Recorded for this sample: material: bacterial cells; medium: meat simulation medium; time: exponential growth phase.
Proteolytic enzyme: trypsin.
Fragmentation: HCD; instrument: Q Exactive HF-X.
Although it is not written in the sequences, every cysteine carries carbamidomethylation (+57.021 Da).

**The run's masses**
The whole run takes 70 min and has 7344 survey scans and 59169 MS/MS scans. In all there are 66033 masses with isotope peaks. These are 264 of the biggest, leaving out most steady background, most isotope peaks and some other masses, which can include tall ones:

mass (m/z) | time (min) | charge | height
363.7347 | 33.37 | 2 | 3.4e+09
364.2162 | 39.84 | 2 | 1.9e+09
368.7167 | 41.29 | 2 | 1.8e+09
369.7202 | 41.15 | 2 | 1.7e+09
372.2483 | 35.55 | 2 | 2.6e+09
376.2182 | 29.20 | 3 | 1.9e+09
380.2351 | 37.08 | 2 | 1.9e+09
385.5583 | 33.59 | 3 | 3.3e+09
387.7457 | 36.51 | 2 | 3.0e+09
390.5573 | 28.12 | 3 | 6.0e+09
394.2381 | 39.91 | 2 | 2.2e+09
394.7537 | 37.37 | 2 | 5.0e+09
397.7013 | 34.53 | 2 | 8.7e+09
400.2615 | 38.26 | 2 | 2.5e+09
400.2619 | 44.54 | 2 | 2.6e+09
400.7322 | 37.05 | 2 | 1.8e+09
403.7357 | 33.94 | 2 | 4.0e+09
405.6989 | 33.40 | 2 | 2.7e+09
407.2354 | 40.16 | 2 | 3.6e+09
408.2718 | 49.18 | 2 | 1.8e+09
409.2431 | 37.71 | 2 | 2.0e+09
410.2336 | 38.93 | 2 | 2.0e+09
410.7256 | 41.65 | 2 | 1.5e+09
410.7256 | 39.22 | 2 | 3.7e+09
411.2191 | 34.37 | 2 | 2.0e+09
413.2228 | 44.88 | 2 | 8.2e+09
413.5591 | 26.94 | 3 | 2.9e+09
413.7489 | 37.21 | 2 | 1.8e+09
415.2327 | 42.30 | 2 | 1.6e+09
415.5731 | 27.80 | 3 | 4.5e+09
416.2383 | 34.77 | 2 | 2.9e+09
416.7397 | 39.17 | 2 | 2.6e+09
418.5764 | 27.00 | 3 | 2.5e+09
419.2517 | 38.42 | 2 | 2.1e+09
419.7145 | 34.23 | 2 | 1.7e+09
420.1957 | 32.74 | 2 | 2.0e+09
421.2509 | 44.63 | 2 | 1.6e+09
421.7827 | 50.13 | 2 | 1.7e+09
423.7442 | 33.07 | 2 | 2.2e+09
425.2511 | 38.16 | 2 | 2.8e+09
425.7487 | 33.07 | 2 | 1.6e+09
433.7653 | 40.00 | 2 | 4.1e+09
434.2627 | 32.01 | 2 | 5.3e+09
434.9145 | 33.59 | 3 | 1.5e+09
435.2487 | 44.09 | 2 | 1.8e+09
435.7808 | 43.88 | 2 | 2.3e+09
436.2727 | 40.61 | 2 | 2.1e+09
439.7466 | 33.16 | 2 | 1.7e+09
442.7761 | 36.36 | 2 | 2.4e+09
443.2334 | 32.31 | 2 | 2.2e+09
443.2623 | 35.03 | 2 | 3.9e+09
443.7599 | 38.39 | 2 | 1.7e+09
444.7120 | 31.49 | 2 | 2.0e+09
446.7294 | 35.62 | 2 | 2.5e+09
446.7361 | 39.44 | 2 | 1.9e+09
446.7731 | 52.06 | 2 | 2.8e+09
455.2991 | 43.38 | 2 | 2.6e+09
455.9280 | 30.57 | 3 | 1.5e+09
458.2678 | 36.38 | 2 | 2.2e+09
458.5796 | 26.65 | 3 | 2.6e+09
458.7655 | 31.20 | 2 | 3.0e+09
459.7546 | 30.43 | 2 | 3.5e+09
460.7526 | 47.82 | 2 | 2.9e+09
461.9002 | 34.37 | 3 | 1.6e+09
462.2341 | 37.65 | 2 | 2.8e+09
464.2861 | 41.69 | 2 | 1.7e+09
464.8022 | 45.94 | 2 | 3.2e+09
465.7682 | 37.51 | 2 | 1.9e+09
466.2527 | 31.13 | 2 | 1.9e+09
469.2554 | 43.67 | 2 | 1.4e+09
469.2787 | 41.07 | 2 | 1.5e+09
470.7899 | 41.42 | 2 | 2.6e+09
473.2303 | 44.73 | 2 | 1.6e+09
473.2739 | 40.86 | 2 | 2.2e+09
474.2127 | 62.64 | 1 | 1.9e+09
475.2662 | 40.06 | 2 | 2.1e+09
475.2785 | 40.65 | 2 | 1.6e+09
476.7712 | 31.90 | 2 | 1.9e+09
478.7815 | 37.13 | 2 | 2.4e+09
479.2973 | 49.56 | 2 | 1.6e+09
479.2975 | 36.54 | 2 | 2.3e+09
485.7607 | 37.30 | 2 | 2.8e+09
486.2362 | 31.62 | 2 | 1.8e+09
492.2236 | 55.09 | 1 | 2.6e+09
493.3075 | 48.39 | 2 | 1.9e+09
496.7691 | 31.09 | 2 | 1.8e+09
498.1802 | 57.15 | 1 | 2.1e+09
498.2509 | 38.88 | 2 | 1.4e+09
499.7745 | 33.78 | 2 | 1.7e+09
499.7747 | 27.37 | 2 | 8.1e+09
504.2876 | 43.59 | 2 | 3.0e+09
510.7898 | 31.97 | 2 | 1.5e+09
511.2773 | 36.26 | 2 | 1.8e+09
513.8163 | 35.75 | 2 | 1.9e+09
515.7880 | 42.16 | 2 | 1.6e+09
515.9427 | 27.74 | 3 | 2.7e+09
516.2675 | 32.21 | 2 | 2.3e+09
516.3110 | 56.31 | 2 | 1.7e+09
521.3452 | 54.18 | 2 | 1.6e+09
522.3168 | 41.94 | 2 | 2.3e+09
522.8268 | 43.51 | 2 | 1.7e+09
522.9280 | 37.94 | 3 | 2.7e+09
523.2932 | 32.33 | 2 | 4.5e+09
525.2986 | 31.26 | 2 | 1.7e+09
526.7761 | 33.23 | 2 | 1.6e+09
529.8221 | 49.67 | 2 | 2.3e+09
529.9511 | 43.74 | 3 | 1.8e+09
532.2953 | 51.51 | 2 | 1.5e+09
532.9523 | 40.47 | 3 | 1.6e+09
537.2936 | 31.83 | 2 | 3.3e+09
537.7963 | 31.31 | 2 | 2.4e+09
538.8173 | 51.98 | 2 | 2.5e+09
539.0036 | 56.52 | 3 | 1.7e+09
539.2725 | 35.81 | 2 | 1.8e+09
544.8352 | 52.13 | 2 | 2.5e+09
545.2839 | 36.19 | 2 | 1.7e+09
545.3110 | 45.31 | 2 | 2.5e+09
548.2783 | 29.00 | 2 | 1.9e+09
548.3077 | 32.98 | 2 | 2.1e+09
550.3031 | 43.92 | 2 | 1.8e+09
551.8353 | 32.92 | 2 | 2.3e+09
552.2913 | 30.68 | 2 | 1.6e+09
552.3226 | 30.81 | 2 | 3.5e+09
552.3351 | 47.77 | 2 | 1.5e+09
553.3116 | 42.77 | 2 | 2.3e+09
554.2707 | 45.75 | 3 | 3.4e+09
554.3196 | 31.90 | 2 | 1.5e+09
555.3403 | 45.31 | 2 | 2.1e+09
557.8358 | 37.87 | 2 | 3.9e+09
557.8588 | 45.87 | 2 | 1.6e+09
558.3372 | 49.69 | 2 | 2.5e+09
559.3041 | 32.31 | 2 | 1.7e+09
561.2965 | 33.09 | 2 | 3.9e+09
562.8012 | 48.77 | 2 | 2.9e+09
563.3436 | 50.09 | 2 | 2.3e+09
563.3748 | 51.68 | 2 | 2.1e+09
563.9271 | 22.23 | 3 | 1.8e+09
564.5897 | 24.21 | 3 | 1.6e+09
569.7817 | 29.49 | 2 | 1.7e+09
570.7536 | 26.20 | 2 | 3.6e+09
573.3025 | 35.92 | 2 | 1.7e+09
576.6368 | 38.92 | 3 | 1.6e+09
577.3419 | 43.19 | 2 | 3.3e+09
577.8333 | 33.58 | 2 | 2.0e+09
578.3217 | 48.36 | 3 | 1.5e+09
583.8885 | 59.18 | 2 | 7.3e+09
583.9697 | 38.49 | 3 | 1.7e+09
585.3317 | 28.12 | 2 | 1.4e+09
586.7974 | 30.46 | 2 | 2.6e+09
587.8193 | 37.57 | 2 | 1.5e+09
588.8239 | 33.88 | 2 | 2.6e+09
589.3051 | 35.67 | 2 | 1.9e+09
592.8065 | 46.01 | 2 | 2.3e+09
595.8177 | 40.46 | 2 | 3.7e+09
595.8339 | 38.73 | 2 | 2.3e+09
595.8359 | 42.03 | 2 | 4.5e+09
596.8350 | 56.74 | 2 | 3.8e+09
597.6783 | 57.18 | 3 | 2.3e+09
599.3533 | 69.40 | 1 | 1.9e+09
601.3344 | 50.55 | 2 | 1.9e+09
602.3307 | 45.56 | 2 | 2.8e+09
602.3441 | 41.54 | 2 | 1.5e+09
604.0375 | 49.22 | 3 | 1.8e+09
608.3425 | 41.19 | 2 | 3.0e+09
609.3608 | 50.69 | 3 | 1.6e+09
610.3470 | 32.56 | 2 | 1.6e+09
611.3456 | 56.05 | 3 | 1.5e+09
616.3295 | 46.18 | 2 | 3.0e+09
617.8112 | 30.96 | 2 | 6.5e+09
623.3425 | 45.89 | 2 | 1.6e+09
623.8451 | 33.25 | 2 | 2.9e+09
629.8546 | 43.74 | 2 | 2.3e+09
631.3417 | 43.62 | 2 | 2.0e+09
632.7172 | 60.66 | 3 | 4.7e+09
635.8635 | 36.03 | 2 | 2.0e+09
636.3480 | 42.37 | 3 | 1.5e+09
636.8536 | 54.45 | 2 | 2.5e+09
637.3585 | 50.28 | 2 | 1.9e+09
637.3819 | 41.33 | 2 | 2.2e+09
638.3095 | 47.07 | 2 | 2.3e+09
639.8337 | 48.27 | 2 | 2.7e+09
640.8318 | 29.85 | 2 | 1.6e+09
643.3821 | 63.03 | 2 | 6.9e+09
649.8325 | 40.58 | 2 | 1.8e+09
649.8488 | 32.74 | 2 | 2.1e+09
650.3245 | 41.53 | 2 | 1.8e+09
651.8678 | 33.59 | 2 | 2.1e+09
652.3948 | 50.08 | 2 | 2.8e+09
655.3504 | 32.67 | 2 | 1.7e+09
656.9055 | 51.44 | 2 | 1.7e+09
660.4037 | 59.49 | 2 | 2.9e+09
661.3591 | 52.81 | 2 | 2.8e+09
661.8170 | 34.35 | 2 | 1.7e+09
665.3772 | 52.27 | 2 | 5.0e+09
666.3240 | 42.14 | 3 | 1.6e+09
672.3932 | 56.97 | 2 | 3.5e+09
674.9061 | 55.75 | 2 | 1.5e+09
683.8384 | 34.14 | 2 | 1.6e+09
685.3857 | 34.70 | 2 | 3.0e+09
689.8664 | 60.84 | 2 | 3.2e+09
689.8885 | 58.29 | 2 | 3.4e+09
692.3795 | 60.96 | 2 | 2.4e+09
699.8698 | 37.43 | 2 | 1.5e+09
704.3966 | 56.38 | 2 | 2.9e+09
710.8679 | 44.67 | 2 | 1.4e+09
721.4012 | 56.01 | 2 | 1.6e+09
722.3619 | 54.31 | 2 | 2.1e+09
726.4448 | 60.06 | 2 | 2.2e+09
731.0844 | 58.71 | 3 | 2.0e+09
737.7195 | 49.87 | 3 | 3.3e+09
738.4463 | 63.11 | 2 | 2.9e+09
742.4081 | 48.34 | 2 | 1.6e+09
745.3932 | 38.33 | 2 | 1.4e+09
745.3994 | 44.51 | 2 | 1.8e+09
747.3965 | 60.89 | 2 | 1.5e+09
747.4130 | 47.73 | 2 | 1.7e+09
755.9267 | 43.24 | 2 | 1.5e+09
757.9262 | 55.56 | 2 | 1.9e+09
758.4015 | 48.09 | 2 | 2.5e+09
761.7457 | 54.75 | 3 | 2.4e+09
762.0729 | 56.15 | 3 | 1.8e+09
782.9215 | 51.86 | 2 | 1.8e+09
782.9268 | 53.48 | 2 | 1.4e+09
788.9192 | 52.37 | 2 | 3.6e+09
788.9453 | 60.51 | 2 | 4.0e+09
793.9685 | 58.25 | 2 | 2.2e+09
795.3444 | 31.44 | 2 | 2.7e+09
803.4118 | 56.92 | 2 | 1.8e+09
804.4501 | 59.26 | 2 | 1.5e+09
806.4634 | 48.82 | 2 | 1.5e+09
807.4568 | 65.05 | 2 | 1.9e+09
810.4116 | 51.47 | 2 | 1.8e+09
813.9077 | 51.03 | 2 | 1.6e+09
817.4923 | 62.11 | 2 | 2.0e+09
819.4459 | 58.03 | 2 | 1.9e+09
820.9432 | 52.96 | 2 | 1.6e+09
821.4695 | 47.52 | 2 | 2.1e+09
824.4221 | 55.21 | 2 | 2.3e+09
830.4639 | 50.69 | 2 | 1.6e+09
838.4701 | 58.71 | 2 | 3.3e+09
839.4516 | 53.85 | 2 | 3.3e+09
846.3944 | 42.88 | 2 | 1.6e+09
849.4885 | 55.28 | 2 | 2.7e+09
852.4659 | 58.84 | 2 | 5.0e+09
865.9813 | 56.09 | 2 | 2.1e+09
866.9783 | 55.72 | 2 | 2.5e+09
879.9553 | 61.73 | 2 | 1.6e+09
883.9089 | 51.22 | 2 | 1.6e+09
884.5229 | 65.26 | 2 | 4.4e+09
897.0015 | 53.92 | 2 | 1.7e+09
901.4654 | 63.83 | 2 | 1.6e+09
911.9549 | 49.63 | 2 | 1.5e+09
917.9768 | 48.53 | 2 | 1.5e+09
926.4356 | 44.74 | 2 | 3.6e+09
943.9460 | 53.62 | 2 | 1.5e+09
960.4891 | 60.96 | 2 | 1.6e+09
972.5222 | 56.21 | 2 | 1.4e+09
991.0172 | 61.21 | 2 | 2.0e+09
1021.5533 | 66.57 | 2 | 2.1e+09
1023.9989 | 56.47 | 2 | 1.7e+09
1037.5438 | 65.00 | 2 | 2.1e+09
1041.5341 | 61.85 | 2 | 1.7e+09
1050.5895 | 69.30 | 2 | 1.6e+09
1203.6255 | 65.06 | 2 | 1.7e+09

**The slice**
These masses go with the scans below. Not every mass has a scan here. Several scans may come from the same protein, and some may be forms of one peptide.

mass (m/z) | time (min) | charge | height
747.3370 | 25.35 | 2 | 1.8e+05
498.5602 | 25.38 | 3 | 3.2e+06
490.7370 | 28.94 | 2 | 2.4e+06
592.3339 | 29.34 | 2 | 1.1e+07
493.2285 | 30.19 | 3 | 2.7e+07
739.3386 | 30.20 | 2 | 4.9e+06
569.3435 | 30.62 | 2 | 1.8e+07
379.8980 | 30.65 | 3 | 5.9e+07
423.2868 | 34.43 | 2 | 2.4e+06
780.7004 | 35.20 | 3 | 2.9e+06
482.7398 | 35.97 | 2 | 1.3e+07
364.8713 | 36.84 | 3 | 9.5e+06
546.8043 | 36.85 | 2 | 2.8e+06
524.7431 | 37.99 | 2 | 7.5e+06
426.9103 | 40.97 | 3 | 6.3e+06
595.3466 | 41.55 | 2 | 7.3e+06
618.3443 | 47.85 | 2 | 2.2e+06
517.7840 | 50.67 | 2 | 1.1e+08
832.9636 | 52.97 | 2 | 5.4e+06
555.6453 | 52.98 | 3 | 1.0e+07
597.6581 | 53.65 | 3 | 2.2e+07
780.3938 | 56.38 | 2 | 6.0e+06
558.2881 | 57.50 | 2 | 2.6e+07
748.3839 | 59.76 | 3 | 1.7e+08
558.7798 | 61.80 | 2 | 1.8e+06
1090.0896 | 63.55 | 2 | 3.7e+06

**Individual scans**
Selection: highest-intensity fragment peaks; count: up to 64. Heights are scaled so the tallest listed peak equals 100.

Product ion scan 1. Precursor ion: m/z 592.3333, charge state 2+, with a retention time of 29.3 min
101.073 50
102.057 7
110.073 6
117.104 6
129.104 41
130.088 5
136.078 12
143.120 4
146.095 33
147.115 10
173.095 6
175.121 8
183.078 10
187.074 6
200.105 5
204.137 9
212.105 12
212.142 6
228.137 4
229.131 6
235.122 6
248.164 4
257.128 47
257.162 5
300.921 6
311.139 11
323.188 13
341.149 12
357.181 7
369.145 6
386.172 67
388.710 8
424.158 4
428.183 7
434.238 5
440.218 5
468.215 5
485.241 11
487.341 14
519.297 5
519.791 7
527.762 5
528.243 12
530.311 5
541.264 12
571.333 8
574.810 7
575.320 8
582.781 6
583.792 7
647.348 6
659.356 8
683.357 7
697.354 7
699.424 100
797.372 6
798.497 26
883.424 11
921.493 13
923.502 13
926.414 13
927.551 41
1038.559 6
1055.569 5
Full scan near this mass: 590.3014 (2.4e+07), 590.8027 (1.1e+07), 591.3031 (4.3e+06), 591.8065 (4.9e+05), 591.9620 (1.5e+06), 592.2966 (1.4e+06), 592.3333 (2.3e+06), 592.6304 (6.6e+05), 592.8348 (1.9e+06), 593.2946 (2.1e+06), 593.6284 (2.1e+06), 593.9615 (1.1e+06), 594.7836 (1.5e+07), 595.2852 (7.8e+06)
Fragment annotation:
147.12,y1 +K
204.14,y2 +G
1055.57,y10
257.16,b2 +QK
923.50,b8
129.10,y1-H2O
130.09,y1-NH3
1038.56,y10-NH3
519.30,y10-H2O(2+)
519.79,y10-NH3(2+)
101.07,a1
Rank 1: QKVSVSFFGGK [speculative, 25%]
Protein: SGNH/GDSL hydrolase family protein (MX635_04000, A0AAW8R9I5, Carnobacterium divergens), if the peptide is right

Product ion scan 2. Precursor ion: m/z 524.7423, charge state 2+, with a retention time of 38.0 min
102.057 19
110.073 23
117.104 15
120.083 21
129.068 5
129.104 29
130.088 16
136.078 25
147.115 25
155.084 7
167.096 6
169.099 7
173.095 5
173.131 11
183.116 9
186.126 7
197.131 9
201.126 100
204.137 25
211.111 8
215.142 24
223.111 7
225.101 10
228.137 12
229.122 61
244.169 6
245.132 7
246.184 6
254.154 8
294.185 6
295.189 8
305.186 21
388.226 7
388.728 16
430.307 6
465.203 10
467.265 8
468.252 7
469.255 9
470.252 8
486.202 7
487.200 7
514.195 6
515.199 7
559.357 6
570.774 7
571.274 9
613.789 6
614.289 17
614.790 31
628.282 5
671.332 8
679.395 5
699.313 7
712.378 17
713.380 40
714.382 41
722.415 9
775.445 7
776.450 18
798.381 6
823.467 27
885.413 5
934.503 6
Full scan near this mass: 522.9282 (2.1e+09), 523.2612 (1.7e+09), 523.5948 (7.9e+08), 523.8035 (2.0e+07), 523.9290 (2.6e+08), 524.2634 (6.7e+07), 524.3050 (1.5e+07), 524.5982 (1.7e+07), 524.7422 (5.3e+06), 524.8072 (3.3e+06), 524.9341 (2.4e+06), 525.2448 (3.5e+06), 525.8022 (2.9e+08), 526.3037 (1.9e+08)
Fragment annotation:
147.12,y1 +K
699.31,y5
798.38,y6 +V
885.41,y7 +S
130.09,y1-NH3
223.11,a2
136.08,immonium Y
Rank 1: YSVYEMEK [good, 90%]
Protein: DNA mismatch repair protein MutL (mutL, A0A2X0S420)

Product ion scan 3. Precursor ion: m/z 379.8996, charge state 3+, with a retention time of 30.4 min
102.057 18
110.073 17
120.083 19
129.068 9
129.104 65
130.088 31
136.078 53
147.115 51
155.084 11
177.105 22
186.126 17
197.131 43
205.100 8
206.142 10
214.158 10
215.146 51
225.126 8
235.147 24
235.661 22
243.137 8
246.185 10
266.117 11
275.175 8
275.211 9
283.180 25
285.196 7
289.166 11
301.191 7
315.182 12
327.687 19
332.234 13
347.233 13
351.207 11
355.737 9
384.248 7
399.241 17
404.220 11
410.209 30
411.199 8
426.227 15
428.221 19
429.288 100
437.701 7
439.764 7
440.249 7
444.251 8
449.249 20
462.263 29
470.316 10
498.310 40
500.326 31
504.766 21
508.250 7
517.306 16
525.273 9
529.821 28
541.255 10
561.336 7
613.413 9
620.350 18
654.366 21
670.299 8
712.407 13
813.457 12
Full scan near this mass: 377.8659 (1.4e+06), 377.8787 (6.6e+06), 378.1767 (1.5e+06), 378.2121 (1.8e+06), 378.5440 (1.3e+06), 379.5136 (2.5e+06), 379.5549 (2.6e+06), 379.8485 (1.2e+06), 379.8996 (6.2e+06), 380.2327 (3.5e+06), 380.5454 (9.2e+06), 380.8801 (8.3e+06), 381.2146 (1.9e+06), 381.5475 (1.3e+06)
Fragment annotation:
147.12,y1 +K
275.21,y2 +K
332.23,y3 +G
429.29,y4 +P
215.15,y4(2+)
500.33,y5 +A
613.41,y6 +L
355.74,y7(2+) +P
384.25,y8(2+) +G
428.22,b4
525.27,b5 +P
129.10,y1-H2O
130.09,y1-NH3
439.76,y9-H2O(2+)
225.13,b2-NH3
410.21,b4-H2O
508.25,b5-NH3
620.35,b6-H2O
214.16,a2
283.18,internal PGK
102.06,immonium E
Rank 1: QIEGPLAPGKK [firm, 99%]
Protein: Orotate phosphoribosyltransferase (pyrE, A0A1D2LXV8)
Likely co-fragmented peptide: LEGSVHIEGAK/3 at m/z 380.55, with b2 243.14, y3 275.18, y4 404.22, y5 517.31, y6 654.37

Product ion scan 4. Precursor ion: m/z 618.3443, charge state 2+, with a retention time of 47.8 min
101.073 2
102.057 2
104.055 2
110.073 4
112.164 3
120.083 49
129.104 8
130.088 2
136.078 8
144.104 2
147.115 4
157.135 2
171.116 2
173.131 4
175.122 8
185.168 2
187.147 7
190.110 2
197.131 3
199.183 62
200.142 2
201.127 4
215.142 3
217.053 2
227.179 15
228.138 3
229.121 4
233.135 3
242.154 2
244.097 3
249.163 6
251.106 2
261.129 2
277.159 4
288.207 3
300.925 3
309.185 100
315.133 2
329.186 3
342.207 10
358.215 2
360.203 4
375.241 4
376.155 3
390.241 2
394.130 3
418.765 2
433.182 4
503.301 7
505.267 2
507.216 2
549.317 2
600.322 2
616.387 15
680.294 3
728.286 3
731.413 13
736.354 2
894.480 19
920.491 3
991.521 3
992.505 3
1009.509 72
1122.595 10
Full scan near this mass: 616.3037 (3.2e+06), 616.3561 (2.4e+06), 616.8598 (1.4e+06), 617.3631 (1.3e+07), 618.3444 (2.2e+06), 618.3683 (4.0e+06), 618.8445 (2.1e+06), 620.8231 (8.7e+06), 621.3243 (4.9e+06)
Fragment annotation:
175.12,y1 +R
288.21,y2 +L
375.24,y3 +S
503.30,y4 +Q
616.39,y5 +I
731.41,y6 +D
894.48,y7 +Y
1009.51,y8 +D
1122.60,y9 +I
227.18,b2 +II
342.21,b3 +D
358.22,y3-NH3
199.18,a2
173.13,internal SL-CO
201.13,internal SL
229.12,internal ID
242.15,internal IQ
329.19,internal IQS
394.13,internal DYD
507.22,internal IDYD
101.07,immonium Q
136.08,immonium Y
Rank 1: IIDYDIQSLR [firm, 99%]
Protein: Carnitine transport ATP-binding protein OpuCA (opuCA, A0A1D2LR35)

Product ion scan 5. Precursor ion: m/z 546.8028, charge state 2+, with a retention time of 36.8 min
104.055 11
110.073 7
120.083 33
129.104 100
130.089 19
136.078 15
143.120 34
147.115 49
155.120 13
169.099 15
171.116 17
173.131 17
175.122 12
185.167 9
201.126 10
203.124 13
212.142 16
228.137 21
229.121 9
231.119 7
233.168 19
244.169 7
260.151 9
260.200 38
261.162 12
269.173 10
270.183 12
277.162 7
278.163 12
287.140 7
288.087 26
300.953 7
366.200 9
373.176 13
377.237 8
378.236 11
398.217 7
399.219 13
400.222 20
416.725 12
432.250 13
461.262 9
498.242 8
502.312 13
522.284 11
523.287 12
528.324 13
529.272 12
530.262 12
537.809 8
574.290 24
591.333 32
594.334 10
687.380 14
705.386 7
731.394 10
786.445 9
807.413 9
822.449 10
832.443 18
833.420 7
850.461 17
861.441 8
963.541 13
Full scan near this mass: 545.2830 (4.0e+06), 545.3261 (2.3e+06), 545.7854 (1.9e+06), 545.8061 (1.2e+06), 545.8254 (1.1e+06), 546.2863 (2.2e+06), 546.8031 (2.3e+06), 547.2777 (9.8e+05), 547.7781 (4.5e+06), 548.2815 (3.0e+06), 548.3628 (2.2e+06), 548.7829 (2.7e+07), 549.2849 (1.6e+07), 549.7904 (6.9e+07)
Fragment annotation:
147.12,y1 +K
594.33,y5
731.39,y6 +H
366.20,y6(2+)
832.44,y7 +T
416.73,y7(2+)
261.16,b2 +LF
129.10,y1-H2O
130.09,y1-NH3
277.16,y2-NH3
233.17,a2
110.07,immonium H
120.08,immonium F
Rank 1: LFTHVNSFK [firm, 98%]
Protein: ABC transporter permease (BTBSAS_50134, A0A1D2LMK8)

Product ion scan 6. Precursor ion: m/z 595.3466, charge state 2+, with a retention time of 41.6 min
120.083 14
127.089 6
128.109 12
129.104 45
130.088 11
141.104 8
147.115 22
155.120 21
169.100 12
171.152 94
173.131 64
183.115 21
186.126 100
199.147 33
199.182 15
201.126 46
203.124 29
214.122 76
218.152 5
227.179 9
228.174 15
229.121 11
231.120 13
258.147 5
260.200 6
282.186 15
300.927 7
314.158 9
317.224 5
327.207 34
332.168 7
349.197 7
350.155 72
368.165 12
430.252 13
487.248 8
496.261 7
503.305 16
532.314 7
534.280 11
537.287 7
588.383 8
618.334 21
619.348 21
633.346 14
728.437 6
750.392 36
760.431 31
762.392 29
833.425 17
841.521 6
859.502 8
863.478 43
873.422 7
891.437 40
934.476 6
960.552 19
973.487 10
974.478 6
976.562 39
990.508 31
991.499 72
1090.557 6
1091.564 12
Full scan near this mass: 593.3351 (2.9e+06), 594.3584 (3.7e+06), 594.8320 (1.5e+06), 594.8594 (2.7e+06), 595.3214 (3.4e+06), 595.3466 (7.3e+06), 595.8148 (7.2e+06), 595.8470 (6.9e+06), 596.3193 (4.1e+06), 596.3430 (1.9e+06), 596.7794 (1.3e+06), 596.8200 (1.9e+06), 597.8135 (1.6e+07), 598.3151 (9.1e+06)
Fragment annotation:
147.12,y1 +K
218.15,y2 +A
317.22,y3 +V
532.31,y5 +SQ
619.35,y6 +S
750.39,y7 +M
863.48,y8 +I
976.56,y9 +I
214.12,b2 +NV
327.21,b3 +I
129.10,y1-H2O
130.09,y1-NH3
201.13,y2-NH3
258.15,y5-NH3(2+)
186.13,a2
314.16,internal IMS-H2O
332.17,internal IMS
Rank 1: NVIIMSSQVAK [good, 90%]
Protein: ABC transporter permease (BTBSAS_50134, A0A1D2LMK8)
Likely co-fragmented peptide: VTVEEVNAAMK/2 at m/z 595.82, with y3 349.20, y5 534.28, y6 633.35, y7 762.39, y8 891.44, y9 990.51

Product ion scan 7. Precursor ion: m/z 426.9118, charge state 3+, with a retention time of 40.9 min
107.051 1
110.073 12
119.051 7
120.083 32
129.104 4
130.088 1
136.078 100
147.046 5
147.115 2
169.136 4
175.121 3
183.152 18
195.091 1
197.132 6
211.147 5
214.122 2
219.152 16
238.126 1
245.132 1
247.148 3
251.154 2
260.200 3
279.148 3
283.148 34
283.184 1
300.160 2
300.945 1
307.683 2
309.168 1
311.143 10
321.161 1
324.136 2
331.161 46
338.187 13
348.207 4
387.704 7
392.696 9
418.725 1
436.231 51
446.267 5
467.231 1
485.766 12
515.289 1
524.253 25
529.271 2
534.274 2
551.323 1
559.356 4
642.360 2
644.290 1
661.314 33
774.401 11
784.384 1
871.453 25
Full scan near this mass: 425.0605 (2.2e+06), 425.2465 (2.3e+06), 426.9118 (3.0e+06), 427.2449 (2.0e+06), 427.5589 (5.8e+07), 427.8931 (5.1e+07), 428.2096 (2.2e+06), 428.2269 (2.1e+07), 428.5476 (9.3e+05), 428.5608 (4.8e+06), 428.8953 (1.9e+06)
Fragment annotation: none made
Rank 1: no peptide assigned

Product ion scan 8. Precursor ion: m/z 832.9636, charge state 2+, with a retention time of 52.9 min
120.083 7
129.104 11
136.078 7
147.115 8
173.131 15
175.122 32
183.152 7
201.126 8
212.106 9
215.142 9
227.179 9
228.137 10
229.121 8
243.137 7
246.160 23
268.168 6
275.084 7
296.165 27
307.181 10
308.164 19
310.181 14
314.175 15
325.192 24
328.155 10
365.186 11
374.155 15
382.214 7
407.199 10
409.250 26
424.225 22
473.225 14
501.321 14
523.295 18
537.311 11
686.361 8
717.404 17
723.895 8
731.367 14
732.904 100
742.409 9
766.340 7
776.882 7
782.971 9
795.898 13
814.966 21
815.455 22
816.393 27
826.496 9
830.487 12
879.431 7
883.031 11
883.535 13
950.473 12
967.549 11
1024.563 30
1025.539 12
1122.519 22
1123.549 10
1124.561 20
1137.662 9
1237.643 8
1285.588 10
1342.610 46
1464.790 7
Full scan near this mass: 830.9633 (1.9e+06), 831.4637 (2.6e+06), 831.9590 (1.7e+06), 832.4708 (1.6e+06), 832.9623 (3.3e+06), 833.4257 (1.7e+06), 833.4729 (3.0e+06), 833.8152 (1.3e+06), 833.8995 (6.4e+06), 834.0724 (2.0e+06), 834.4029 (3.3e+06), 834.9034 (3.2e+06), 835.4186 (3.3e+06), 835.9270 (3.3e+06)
Fragment annotation:
175.12,y1 +R
501.32,y4 +VIN
717.40,y6 +TD
830.49,y7 +I
967.55,y8 +H
1024.56,y9 +G
1137.66,y10 +L
1464.79,y13 +PTE
732.90,y13(2+)
201.13,b2 +SL
723.90,y13-H2O(2+)
173.13,a2
328.16,internal PTE
Rank 1: SLPTELGHITDVINR [good, 90%]
Protein: DNA mismatch repair protein MutL (mutL, A0A2X0S420)
Likely co-fragmented peptide: NPIGYGDALEEFDAR/2 at m/z 833.90, with b2 212.11, y2 246.16, b3 325.19, b4 382.21, y7 879.43, y8 950.47, y10 1122.52, y11 1285.59, y12 1342.61

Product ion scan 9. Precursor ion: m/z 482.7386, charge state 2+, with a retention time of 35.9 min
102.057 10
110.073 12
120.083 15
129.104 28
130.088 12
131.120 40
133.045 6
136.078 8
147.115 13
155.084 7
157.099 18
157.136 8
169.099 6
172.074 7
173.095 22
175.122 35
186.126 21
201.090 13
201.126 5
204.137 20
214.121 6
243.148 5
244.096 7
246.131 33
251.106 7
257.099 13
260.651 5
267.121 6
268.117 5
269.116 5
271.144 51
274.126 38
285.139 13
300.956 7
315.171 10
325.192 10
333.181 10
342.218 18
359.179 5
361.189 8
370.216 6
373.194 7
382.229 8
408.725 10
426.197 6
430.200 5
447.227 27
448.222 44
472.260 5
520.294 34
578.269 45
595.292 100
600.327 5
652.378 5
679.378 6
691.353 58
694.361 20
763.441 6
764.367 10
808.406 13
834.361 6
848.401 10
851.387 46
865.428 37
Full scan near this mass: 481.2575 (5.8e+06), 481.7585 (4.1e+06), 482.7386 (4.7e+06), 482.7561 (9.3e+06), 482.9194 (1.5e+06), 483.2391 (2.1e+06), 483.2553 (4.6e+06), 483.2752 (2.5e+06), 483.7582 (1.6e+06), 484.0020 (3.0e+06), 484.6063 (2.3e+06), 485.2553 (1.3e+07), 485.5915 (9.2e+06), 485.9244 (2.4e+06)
Fragment annotation:
147.12,y1 +K
204.14,y2 +G
333.18,y3 +E
447.23,y4 +N
578.27,y5 +M
691.35,y6 +I
851.39,y7 +C
426.20,y7(2+)
274.13,b2 +IC
129.10,y1-H2O
130.09,y1-NH3
186.13,y2-H2O
315.17,y3-H2O
430.20,y4-NH3
834.36,y7-NH3
246.13,a2
359.18,internal IMN
102.06,immonium E
133.05,immonium C(cam)
Rank 1: ICIMNEGK [firm, 99%]
Protein: Carnitine transport ATP-binding protein OpuCA (opuCA, A0A1D2LR35)

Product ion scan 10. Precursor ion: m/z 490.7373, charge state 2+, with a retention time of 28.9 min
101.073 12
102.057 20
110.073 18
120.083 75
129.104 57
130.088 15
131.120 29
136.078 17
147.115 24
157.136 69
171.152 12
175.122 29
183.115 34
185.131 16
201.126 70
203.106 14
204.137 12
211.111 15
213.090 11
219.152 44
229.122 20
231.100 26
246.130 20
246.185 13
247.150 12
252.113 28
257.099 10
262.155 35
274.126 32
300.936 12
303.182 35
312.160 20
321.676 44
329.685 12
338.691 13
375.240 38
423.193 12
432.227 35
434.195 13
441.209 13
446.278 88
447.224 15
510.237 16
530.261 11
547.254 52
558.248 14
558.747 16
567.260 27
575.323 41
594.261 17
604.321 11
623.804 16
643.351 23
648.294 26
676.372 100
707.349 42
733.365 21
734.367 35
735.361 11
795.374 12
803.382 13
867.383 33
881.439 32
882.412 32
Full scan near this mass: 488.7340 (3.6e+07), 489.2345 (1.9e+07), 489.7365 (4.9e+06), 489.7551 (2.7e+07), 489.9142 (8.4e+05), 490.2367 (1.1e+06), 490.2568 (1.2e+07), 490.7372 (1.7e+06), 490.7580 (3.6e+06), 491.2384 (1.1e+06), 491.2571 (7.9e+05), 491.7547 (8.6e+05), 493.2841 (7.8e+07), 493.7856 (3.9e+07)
Against scan 9, this peptide measures about 16.00 Da heavier. Shared peaks include that scan's b2, y1, y2 and y4. Moved by the same mass, divided by the ion's charge: that scan's y5 to 594.26, y6 to 707.35, y7 to 867.38, y7(2+) to 434.20.
Fragment annotation:
147.12,y1 +K
204.14,y2 +G
447.22,y4 +NE
594.26,y5 +M(ox)
707.35,y6 +I
867.38,y7 +C
434.20,y7(2+)
274.13,b2 +IC
648.29,b5 +IM(ox)N
129.10,y1-H2O
130.09,y1-NH3
530.26,y5-CH4SO
643.35,y6-CH4SO
803.38,y7-CH4SO
246.13,a2
102.06,immonium E
Rank 1: ICIM(ox)NEGK [good, 90%]
Protein: Carnitine transport ATP-binding protein OpuCA (opuCA, A0A1D2LR35)

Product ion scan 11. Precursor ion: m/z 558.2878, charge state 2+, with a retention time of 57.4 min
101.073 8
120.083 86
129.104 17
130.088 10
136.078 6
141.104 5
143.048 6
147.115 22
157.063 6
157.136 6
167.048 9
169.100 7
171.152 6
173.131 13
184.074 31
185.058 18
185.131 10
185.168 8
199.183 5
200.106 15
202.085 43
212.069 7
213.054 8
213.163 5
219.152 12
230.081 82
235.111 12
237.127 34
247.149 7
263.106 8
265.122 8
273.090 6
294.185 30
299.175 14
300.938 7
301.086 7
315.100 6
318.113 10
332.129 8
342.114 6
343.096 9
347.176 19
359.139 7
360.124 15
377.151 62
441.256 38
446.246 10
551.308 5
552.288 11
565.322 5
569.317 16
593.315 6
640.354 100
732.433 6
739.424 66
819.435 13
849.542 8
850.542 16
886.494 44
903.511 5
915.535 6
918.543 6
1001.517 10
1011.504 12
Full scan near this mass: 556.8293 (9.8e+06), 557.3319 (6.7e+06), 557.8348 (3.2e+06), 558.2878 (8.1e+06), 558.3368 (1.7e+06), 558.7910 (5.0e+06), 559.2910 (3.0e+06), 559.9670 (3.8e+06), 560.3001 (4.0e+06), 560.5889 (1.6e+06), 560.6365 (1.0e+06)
Fragment annotation:
147.12,y1 +K
294.19,y2 +F
441.26,y3 +F
569.32,y4 +Q
640.35,y5 +A
739.42,y6 +V
886.49,y7 +F
1001.52,y8 +D
230.08,b2 +ND
377.15,b3 +F
129.10,y1-H2O
130.09,y1-NH3
551.31,y4-H2O
552.29,y4-NH3
212.07,b2-H2O
213.05,b2-NH3
359.14,b3-H2O
360.12,b3-NH3
202.09,a2
200.11,internal AQ
219.15,internal FV-CO
235.11,internal DF-CO
247.15,internal FV
263.11,internal DF
299.18,internal VAQ
347.18,internal AQF
446.25,internal FVAQ
101.07,immonium Q
120.08,immonium F
Rank 1: NDFVAQFFK [firm, 99%]
Protein: Carnitine transport ATP-binding protein OpuCA (opuCA, A0A1D2LR35)

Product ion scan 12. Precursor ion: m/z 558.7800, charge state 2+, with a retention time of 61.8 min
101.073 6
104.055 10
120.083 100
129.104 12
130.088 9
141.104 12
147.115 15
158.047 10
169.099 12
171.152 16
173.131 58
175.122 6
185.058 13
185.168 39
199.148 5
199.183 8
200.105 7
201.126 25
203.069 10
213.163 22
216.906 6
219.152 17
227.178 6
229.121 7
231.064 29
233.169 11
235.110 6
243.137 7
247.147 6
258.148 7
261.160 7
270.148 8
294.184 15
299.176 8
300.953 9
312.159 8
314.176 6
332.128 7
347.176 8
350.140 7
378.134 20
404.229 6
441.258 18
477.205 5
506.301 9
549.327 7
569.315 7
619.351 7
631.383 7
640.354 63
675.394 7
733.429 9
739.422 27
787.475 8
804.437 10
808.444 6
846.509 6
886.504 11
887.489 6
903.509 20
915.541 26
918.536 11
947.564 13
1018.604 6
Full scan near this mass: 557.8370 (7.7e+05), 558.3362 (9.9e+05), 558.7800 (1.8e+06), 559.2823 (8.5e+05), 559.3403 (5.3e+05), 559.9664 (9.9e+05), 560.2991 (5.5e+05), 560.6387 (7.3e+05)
Against scan 11, the neutral mass is about 0.98 Da heavier. Recurring here: that scan's y1, y2, y3, y4, y5, y6 and y7. Moved by the same mass: that scan's b2 to 231.06, b3 to 378.13.
Fragment annotation:
147.12,y1 +K
294.18,y2 +F
441.26,y3 +F
569.32,y4 +Q
640.35,y5 +A
739.42,y6 +V
886.50,y7 +F
231.06,b2 +N(deam)D
378.13,b3 +F
477.21,b4 +V
129.10,y1-H2O
130.09,y1-NH3
203.07,a2
350.14,a3
299.18,internal VAQ
347.18,internal AQF
101.07,immonium Q
120.08,immonium F
Rank 1: N(deam)DFVAQFFK [firm, 98%]
Protein: Carnitine transport ATP-binding protein OpuCA (opuCA, A0A1D2LR35)

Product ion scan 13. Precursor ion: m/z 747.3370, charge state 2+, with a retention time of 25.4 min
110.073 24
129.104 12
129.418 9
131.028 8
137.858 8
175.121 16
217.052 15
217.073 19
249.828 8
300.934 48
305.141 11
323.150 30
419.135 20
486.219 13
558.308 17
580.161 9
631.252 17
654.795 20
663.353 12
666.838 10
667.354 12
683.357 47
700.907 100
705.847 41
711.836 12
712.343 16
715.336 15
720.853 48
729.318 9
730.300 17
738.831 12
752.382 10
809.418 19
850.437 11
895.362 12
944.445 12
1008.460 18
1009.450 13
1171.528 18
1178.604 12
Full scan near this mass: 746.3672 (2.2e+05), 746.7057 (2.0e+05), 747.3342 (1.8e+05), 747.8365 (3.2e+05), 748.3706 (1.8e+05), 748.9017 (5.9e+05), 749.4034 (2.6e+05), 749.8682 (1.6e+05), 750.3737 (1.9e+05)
Fragment annotation:
175.12,y1 +R
895.36,y7
1008.46,y8 +L
1171.53,y9 +Y
654.80,y10(2+) +H
323.15,b3 +ANH
486.22,b4 +Y
305.14,b3-H2O
715.34,precursor-CH4SO(2+)
738.83,precursor-NH3(2+)
110.07,immonium H
Rank 1: ANHYLNSEDM(ox)QR [good, 90%]
Protein: DNA mismatch repair protein MutL (mutL, A0A2X0S420)

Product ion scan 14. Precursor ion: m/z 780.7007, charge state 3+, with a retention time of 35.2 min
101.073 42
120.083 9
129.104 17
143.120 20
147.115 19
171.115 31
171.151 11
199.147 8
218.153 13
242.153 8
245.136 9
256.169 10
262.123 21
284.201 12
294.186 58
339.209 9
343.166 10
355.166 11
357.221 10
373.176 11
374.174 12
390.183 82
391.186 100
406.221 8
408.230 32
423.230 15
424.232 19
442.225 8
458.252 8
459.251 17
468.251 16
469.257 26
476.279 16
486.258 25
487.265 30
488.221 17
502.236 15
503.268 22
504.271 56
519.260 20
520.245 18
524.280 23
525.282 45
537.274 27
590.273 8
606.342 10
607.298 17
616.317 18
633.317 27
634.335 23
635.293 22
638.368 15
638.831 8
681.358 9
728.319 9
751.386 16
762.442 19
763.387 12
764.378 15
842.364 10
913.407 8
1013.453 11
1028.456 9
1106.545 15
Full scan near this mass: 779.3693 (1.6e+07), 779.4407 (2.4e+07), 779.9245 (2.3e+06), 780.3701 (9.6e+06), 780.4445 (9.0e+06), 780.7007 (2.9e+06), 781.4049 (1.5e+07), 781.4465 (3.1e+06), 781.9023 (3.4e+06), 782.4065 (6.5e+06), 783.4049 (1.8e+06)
Fragment annotation:
147.12,y1 +K
218.15,y2 +A
751.39,y7
1013.45,y9 +DM(ox)
171.12,b2 +AV
284.20,b3 +I
129.10,y1-H2O
143.12,a2
101.07,immonium Q
120.08,immonium F
Rank 1: AVIPKDEEENAEDM(ox)GNSFQAK as its M+2 isotope [fair, 65%] / AVIPKDEEEN(deam)AEDM(ox)GNSFQAK as its M+1 isotope [speculative, 10%]
Protein: ABC transporter permease (BTBSAS_50134, A0A1D2LMK8), if the peptide is right

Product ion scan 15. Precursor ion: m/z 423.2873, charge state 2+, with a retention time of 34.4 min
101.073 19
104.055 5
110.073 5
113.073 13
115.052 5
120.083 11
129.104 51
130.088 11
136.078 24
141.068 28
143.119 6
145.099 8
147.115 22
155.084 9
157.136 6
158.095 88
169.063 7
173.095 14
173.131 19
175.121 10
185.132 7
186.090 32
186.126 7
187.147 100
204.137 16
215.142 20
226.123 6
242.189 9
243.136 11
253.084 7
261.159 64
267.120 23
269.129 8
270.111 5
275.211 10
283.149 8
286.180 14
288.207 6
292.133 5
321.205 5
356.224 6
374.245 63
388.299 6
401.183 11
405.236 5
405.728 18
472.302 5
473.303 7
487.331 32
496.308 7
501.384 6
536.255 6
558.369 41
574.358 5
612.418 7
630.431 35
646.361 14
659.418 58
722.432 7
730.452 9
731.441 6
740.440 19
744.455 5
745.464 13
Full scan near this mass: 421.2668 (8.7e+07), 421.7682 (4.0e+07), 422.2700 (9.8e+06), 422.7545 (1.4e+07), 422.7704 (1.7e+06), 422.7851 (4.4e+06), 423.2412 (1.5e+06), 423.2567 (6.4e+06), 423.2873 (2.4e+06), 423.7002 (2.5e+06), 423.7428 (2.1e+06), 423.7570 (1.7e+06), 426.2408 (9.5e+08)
Fragment annotation:
147.12,y1 +K
275.21,y2 +K
388.30,y3 +L
501.38,y4 +L
630.43,y5 +E
215.14,b2 +TI
129.10,y1-H2O
130.09,y1-NH3
612.42,y5-H2O
187.15,a2
Rank 1: TIELLKK as its M+1 isotope [good, 85%]
Protein: Carnitine transport ATP-binding protein OpuCA (opuCA, A0A1D2LR35)

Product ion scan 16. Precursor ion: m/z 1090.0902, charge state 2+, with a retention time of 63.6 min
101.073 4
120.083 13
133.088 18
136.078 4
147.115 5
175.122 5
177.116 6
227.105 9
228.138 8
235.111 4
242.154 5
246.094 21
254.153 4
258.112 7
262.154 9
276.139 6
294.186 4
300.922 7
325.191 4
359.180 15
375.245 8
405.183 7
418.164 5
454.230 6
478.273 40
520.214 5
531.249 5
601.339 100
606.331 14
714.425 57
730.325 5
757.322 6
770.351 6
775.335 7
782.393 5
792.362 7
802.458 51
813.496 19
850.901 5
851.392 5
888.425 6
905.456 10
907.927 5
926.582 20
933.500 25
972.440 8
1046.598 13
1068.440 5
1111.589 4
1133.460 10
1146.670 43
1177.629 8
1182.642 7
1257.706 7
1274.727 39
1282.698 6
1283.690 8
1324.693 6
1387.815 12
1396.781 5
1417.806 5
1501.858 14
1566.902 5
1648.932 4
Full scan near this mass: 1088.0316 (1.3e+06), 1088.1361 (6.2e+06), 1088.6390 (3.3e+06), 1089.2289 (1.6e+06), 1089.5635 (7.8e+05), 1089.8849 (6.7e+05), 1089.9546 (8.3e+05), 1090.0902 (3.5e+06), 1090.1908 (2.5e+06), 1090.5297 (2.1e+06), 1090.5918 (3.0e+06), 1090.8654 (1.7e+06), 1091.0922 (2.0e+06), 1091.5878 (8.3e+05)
Fragment annotation:
175.12,y1 +R
262.15,y2 +S
601.34,y5 +PEI
714.43,y6 +L
813.50,y7 +V
926.58,y8 +L
1146.67,y10 +GY
1274.73,y11 +Q
1387.82,y12 +I
1501.86,y13 +N
1648.93,y14 +F
531.25,b5
792.36,b7 +FN
905.46,b8 +I
1257.71,y11-NH3
775.34,b7-NH3
888.43,b8-NH3
227.11,internal PE
228.14,internal NI
242.15,internal IQ
418.16,internal STND
101.07,immonium Q
120.08,immonium F
136.08,immonium Y
Rank 1: LSTNDFNIQGYLVLPEISR [firm, 99%]
Protein: DNA mismatch repair protein MutL (mutL, A0A2X0S420)

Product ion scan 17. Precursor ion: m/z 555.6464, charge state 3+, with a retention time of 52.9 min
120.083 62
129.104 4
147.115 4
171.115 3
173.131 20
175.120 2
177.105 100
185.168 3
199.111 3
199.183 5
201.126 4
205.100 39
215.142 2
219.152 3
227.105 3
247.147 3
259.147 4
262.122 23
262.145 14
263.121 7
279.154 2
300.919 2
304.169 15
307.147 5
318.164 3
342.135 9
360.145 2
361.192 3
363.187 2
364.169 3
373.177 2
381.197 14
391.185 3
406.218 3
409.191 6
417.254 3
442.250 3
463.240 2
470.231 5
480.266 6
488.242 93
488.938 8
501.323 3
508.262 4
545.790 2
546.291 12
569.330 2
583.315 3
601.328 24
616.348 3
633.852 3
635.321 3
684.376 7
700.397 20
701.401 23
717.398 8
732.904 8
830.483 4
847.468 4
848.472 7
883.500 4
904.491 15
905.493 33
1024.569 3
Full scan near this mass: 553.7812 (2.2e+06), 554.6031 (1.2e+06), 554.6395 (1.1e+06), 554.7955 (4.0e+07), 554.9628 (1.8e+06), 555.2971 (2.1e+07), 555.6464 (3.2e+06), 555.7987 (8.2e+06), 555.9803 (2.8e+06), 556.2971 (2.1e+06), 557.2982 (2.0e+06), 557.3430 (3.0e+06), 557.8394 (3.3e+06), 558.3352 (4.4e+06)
The same neutral mass as scan 8, at another charge and at about the same time. Shared peaks include that scan's b2, y1, y4, y6, y7, y9 and y13(2+).
Fragment annotation:
175.12,y1 +R
501.32,y4 +VIN
616.35,y5 +D
717.40,y6 +T
830.48,y7 +I
1024.57,y9 +GH
569.33,y10(2+) +L
633.85,y11(2+) +E
684.38,y12(2+) +T
732.90,y13(2+) +P
488.94,y13(3+)
201.13,b2 +SL
173.13,a2
Rank 1: SLPTELGHITDVINR [good, 90%]
Protein: DNA mismatch repair protein MutL (mutL, A0A2X0S420)

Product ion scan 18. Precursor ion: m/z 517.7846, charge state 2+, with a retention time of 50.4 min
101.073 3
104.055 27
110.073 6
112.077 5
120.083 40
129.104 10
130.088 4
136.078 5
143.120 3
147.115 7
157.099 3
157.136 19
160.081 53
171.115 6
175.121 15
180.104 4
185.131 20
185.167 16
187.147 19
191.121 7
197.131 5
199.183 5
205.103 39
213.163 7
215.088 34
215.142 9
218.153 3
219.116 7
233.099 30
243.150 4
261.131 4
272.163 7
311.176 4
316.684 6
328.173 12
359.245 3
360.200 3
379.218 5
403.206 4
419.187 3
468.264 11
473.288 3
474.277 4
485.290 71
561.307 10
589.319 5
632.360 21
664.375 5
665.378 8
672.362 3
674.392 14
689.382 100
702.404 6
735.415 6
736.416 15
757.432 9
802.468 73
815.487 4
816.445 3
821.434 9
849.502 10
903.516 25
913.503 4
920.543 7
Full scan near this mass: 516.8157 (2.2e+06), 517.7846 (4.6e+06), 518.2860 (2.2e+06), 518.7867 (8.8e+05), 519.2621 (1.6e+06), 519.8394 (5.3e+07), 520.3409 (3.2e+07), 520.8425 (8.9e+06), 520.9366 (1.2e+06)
Fragment annotation:
175.12,y1 +R
485.29,y4 +PNV
243.15,y4(2+)
632.36,y5 +F
316.68,y5(2+)
689.38,y6 +G
802.47,y7 +L
903.52,y8 +T
233.10,b2 +MT
403.21,b4 +LG
468.26,y4-NH3
672.36,y6-NH3
215.09,b2-H2O
328.17,b3-H2O
205.10,a2
143.12,internal LG-CO
171.12,internal LG
187.15,internal TL-CO
197.13,internal TL-H2O
215.14,internal TL
272.16,internal TLG
311.18,internal PNV
104.06,immonium M
120.08,immonium F
Rank 1: MTLGFPNVR [firm, 99%]
Protein: Orotate phosphoribosyltransferase (pyrE, A0A1D2LXV8)

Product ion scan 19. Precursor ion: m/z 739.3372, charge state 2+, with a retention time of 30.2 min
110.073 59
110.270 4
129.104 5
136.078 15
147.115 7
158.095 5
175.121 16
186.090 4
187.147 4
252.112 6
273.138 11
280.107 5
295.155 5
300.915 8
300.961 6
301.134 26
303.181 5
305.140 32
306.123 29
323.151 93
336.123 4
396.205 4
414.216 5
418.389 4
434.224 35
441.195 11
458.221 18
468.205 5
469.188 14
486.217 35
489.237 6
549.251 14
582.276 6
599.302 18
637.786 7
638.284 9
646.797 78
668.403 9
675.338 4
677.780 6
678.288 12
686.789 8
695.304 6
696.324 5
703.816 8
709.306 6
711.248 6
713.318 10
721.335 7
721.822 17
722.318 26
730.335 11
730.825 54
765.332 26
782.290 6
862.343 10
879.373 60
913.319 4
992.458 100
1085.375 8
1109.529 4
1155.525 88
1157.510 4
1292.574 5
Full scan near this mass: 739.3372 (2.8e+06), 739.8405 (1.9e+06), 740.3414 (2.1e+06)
Relative to scan 13, this peptide measures about 16.00 Da lighter. The peaks in common include that scan's b3, b4 and y1. Moved by the same mass, divided by the ion's charge: scan 13's y7 to 879.37, y8 to 992.46, y9 to 1155.53, y10(2+) to 646.80.
Fragment annotation:
175.12,y1 +R
303.18,y2 +Q
434.22,y3 +M
549.25,y4 +D
765.33,y6 +SE
879.37,y7 +N
992.46,y8 +L
1155.53,y9 +Y
1292.57,y10 +H
646.80,y10(2+)
703.82,y11(2+) +N
186.09,b2 +AN
323.15,b3 +H
486.22,b4 +Y
599.30,b5 +L
862.34,y7-NH3
637.79,y10-H2O(2+)
638.28,y10-NH3(2+)
695.30,y11-NH3(2+)
305.14,b3-H2O
306.12,b3-NH3
468.21,b4-H2O
469.19,b4-NH3
582.28,b5-NH3
696.32,b6-NH3
158.10,a2
295.16,a3
458.22,a4
730.34,precursor-H2O(2+)
730.83,precursor-NH3(2+)
252.11,internal NH
273.14,internal HY-CO
301.13,internal HY
414.22,internal HYL
110.07,immonium H
136.08,immonium Y
Rank 1: ANHYLNSEDMQR [firm, 99%]
Protein: DNA mismatch repair protein MutL (mutL, A0A2X0S420)

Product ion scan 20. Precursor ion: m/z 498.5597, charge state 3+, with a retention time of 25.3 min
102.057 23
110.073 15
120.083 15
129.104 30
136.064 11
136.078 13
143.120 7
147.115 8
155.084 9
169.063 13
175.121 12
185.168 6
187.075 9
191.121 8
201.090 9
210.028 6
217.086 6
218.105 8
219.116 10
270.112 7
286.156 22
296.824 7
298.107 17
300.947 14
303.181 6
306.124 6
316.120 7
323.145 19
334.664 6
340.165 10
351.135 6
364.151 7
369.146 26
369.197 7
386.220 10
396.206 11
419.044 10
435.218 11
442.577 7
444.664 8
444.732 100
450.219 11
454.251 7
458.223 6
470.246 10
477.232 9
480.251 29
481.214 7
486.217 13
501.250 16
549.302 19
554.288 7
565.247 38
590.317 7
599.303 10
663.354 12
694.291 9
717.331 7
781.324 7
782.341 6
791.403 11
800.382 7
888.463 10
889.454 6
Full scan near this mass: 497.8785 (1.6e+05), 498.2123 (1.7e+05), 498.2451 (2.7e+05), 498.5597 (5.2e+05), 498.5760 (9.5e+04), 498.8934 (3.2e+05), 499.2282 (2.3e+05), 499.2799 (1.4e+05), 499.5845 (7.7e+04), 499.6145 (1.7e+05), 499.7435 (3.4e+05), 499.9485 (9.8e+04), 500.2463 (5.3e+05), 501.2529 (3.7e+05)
Against scan 19, the neutral mass is about 16.00 Da heavier. Shared peaks include that scan's b4, b5, y1 and y2. Shifted by that mass: that scan's y3 to 450.22, y4 to 565.25, y6 to 781.32.
Fragment annotation:
175.12,y1 +R
303.18,y2 +Q
450.22,y3 +M(ox)
565.25,y4 +D
694.29,y5 +E
781.32,y6 +S
486.22,b4
599.30,b5 +L
800.38,b7 +NS
286.16,y2-NH3
386.22,y3-CH4SO
501.25,y4-CH4SO
717.33,y6-CH4SO
169.06,b2-NH3
306.12,b3-NH3
458.22,a4
102.06,immonium E
110.07,immonium H
136.08,immonium Y
Rank 1: ANHYLNSEDM(ox)QR [firm, 99%]
Protein: DNA mismatch repair protein MutL (mutL, A0A2X0S420)

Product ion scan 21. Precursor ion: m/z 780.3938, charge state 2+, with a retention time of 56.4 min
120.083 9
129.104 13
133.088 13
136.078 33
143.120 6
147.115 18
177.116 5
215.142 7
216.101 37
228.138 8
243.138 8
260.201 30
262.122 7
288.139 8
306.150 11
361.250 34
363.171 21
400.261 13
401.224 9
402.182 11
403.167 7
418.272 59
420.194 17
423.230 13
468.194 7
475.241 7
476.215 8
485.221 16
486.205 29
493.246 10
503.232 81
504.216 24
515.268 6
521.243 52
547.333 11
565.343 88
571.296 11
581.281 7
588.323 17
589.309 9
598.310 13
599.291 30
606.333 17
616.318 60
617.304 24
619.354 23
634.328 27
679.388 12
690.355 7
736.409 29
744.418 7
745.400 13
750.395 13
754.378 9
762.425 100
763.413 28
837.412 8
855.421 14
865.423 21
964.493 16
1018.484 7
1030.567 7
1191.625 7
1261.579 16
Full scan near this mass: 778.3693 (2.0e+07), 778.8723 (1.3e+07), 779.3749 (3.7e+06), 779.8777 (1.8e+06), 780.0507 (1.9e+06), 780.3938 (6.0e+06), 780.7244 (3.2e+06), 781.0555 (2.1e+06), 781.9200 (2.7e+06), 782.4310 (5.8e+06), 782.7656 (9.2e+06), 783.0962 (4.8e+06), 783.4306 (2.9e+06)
Fragment annotation: none made
Rank 1: no reliable match

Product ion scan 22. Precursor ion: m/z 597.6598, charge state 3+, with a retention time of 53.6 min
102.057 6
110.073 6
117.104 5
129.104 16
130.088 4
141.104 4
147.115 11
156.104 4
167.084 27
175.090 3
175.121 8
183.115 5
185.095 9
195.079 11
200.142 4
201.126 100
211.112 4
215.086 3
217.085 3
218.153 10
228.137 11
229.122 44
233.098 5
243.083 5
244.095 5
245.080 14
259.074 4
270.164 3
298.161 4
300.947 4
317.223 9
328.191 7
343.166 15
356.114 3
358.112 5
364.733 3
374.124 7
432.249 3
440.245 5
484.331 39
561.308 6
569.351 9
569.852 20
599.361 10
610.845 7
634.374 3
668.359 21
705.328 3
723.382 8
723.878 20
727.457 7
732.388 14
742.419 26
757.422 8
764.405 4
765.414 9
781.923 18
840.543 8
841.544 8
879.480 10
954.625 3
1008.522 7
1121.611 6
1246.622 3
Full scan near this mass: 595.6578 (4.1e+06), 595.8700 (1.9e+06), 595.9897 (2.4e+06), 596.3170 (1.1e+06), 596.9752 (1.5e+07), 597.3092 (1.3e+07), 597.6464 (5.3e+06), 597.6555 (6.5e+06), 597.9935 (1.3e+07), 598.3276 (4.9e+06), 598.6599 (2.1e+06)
Fragment annotation:
147.12,y1 +K
218.15,y2 +A
317.22,y3 +V
432.25,y4 +D
742.42,y7 +PNV
879.48,y8 +H
440.25,y8(2+)
1008.52,y9 +E
1121.61,y10 +L
561.31,y10(2+)
610.85,y11(2+) +V
668.36,y12(2+) +D
732.39,y13(2+) +Q
781.92,y14(2+) +V
229.12,b2 +DI
328.19,b3 +V
129.10,y1-H2O
130.09,y1-NH3
200.14,y2-H2O
723.38,y13-H2O(2+)
723.88,y13-NH3(2+)
211.11,b2-H2O
201.13,a2
228.14,internal VQ
244.10,internal QD
343.17,internal VQD
102.06,immonium E
110.07,immonium H
Rank 1: DIVQDVLEHPNVDVAK [good, 90%]
Protein: DNA mismatch repair protein MutL (mutL, A0A2X0S420)
Likely co-fragmented peptide: EM(ox)DEEWLLKDPIVR/3 at m/z 596.97, with y1 175.12, y4 484.33, y5 599.36, y6 727.46, y7 840.54

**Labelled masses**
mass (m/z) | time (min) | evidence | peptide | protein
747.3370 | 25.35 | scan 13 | ANHYLNSEDM(ox)QR | mutL
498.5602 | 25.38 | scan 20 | ANHYLNSEDM(ox)QR | mutL
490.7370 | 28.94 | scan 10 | ICIM(ox)NEGK | opuCA
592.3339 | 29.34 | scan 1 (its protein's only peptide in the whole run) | QKVSVSFFGGK (only a guess) | SGNH/GDSL hydrolase family protein (A0AAW8R9I5), if the peptide is right (rests on one peptide)
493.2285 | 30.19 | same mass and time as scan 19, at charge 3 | ANHYLNSEDMQR | mutL
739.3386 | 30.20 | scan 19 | ANHYLNSEDMQR | mutL
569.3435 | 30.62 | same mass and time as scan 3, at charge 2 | QIEGPLAPGKK | pyrE
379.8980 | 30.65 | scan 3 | QIEGPLAPGKK | pyrE
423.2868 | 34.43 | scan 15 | TIELLKK as its M+1 isotope | opuCA
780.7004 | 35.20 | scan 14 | AVIPKDEEENAEDM(ox)GNSFQAK as its M+2 isotope (uncertain) | ABC transporter permease (A0A1D2LMK8), if the peptide is right
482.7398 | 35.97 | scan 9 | ICIMNEGK | opuCA
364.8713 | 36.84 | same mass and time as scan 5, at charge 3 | LFTHVNSFK | ABC transporter permease (A0A1D2LMK8)
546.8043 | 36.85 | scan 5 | LFTHVNSFK | ABC transporter permease (A0A1D2LMK8)
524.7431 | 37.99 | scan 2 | YSVYEMEK | mutL
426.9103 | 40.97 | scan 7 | no label | -
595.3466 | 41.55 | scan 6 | NVIIMSSQVAK | ABC transporter permease (A0A1D2LMK8)
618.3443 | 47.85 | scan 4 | IIDYDIQSLR | opuCA
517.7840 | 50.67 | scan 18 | MTLGFPNVR | pyrE
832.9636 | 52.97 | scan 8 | SLPTELGHITDVINR | mutL
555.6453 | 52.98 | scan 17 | SLPTELGHITDVINR | mutL
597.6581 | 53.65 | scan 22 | DIVQDVLEHPNVDVAK | mutL
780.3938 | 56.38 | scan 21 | no label | -
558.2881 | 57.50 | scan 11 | NDFVAQFFK | opuCA
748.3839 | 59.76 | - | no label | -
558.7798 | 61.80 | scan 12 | N(deam)DFVAQFFK | opuCA
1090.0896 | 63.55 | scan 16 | LSTNDFNIQGYLVLPEISR | mutL

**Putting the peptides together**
- Scans 2, 8, 13, 16, 17, 19, 20 and 22: 5 peptides of DNA mismatch repair protein MutL (mutL, A0A2X0S420). These scans cover residues 162-176, 225-243, 539-554, 571-582 and 606-613 of its 619 residues.
- Scans 3 and 18: 2 peptides of Orotate phosphoribosyltransferase (pyrE, A0A1D2LXV8). These scans cover residues 41-49 and 107-117 of its 209 residues.
- Scans 4, 9, 10, 11, 12 and 15: 4 peptides of Carnitine transport ATP-binding protein OpuCA (opuCA, A0A1D2LR35). These scans cover residues 65-74, 114-120, 206-213 and 229-237 of its 317 residues.
- Scans 5 and 6: 2 peptides of ABC transporter permease (BTBSAS_50134, A0A1D2LMK8). These scans cover residues 168-178 and 207-215 of its 499 residues. Scan 14 may belong here too.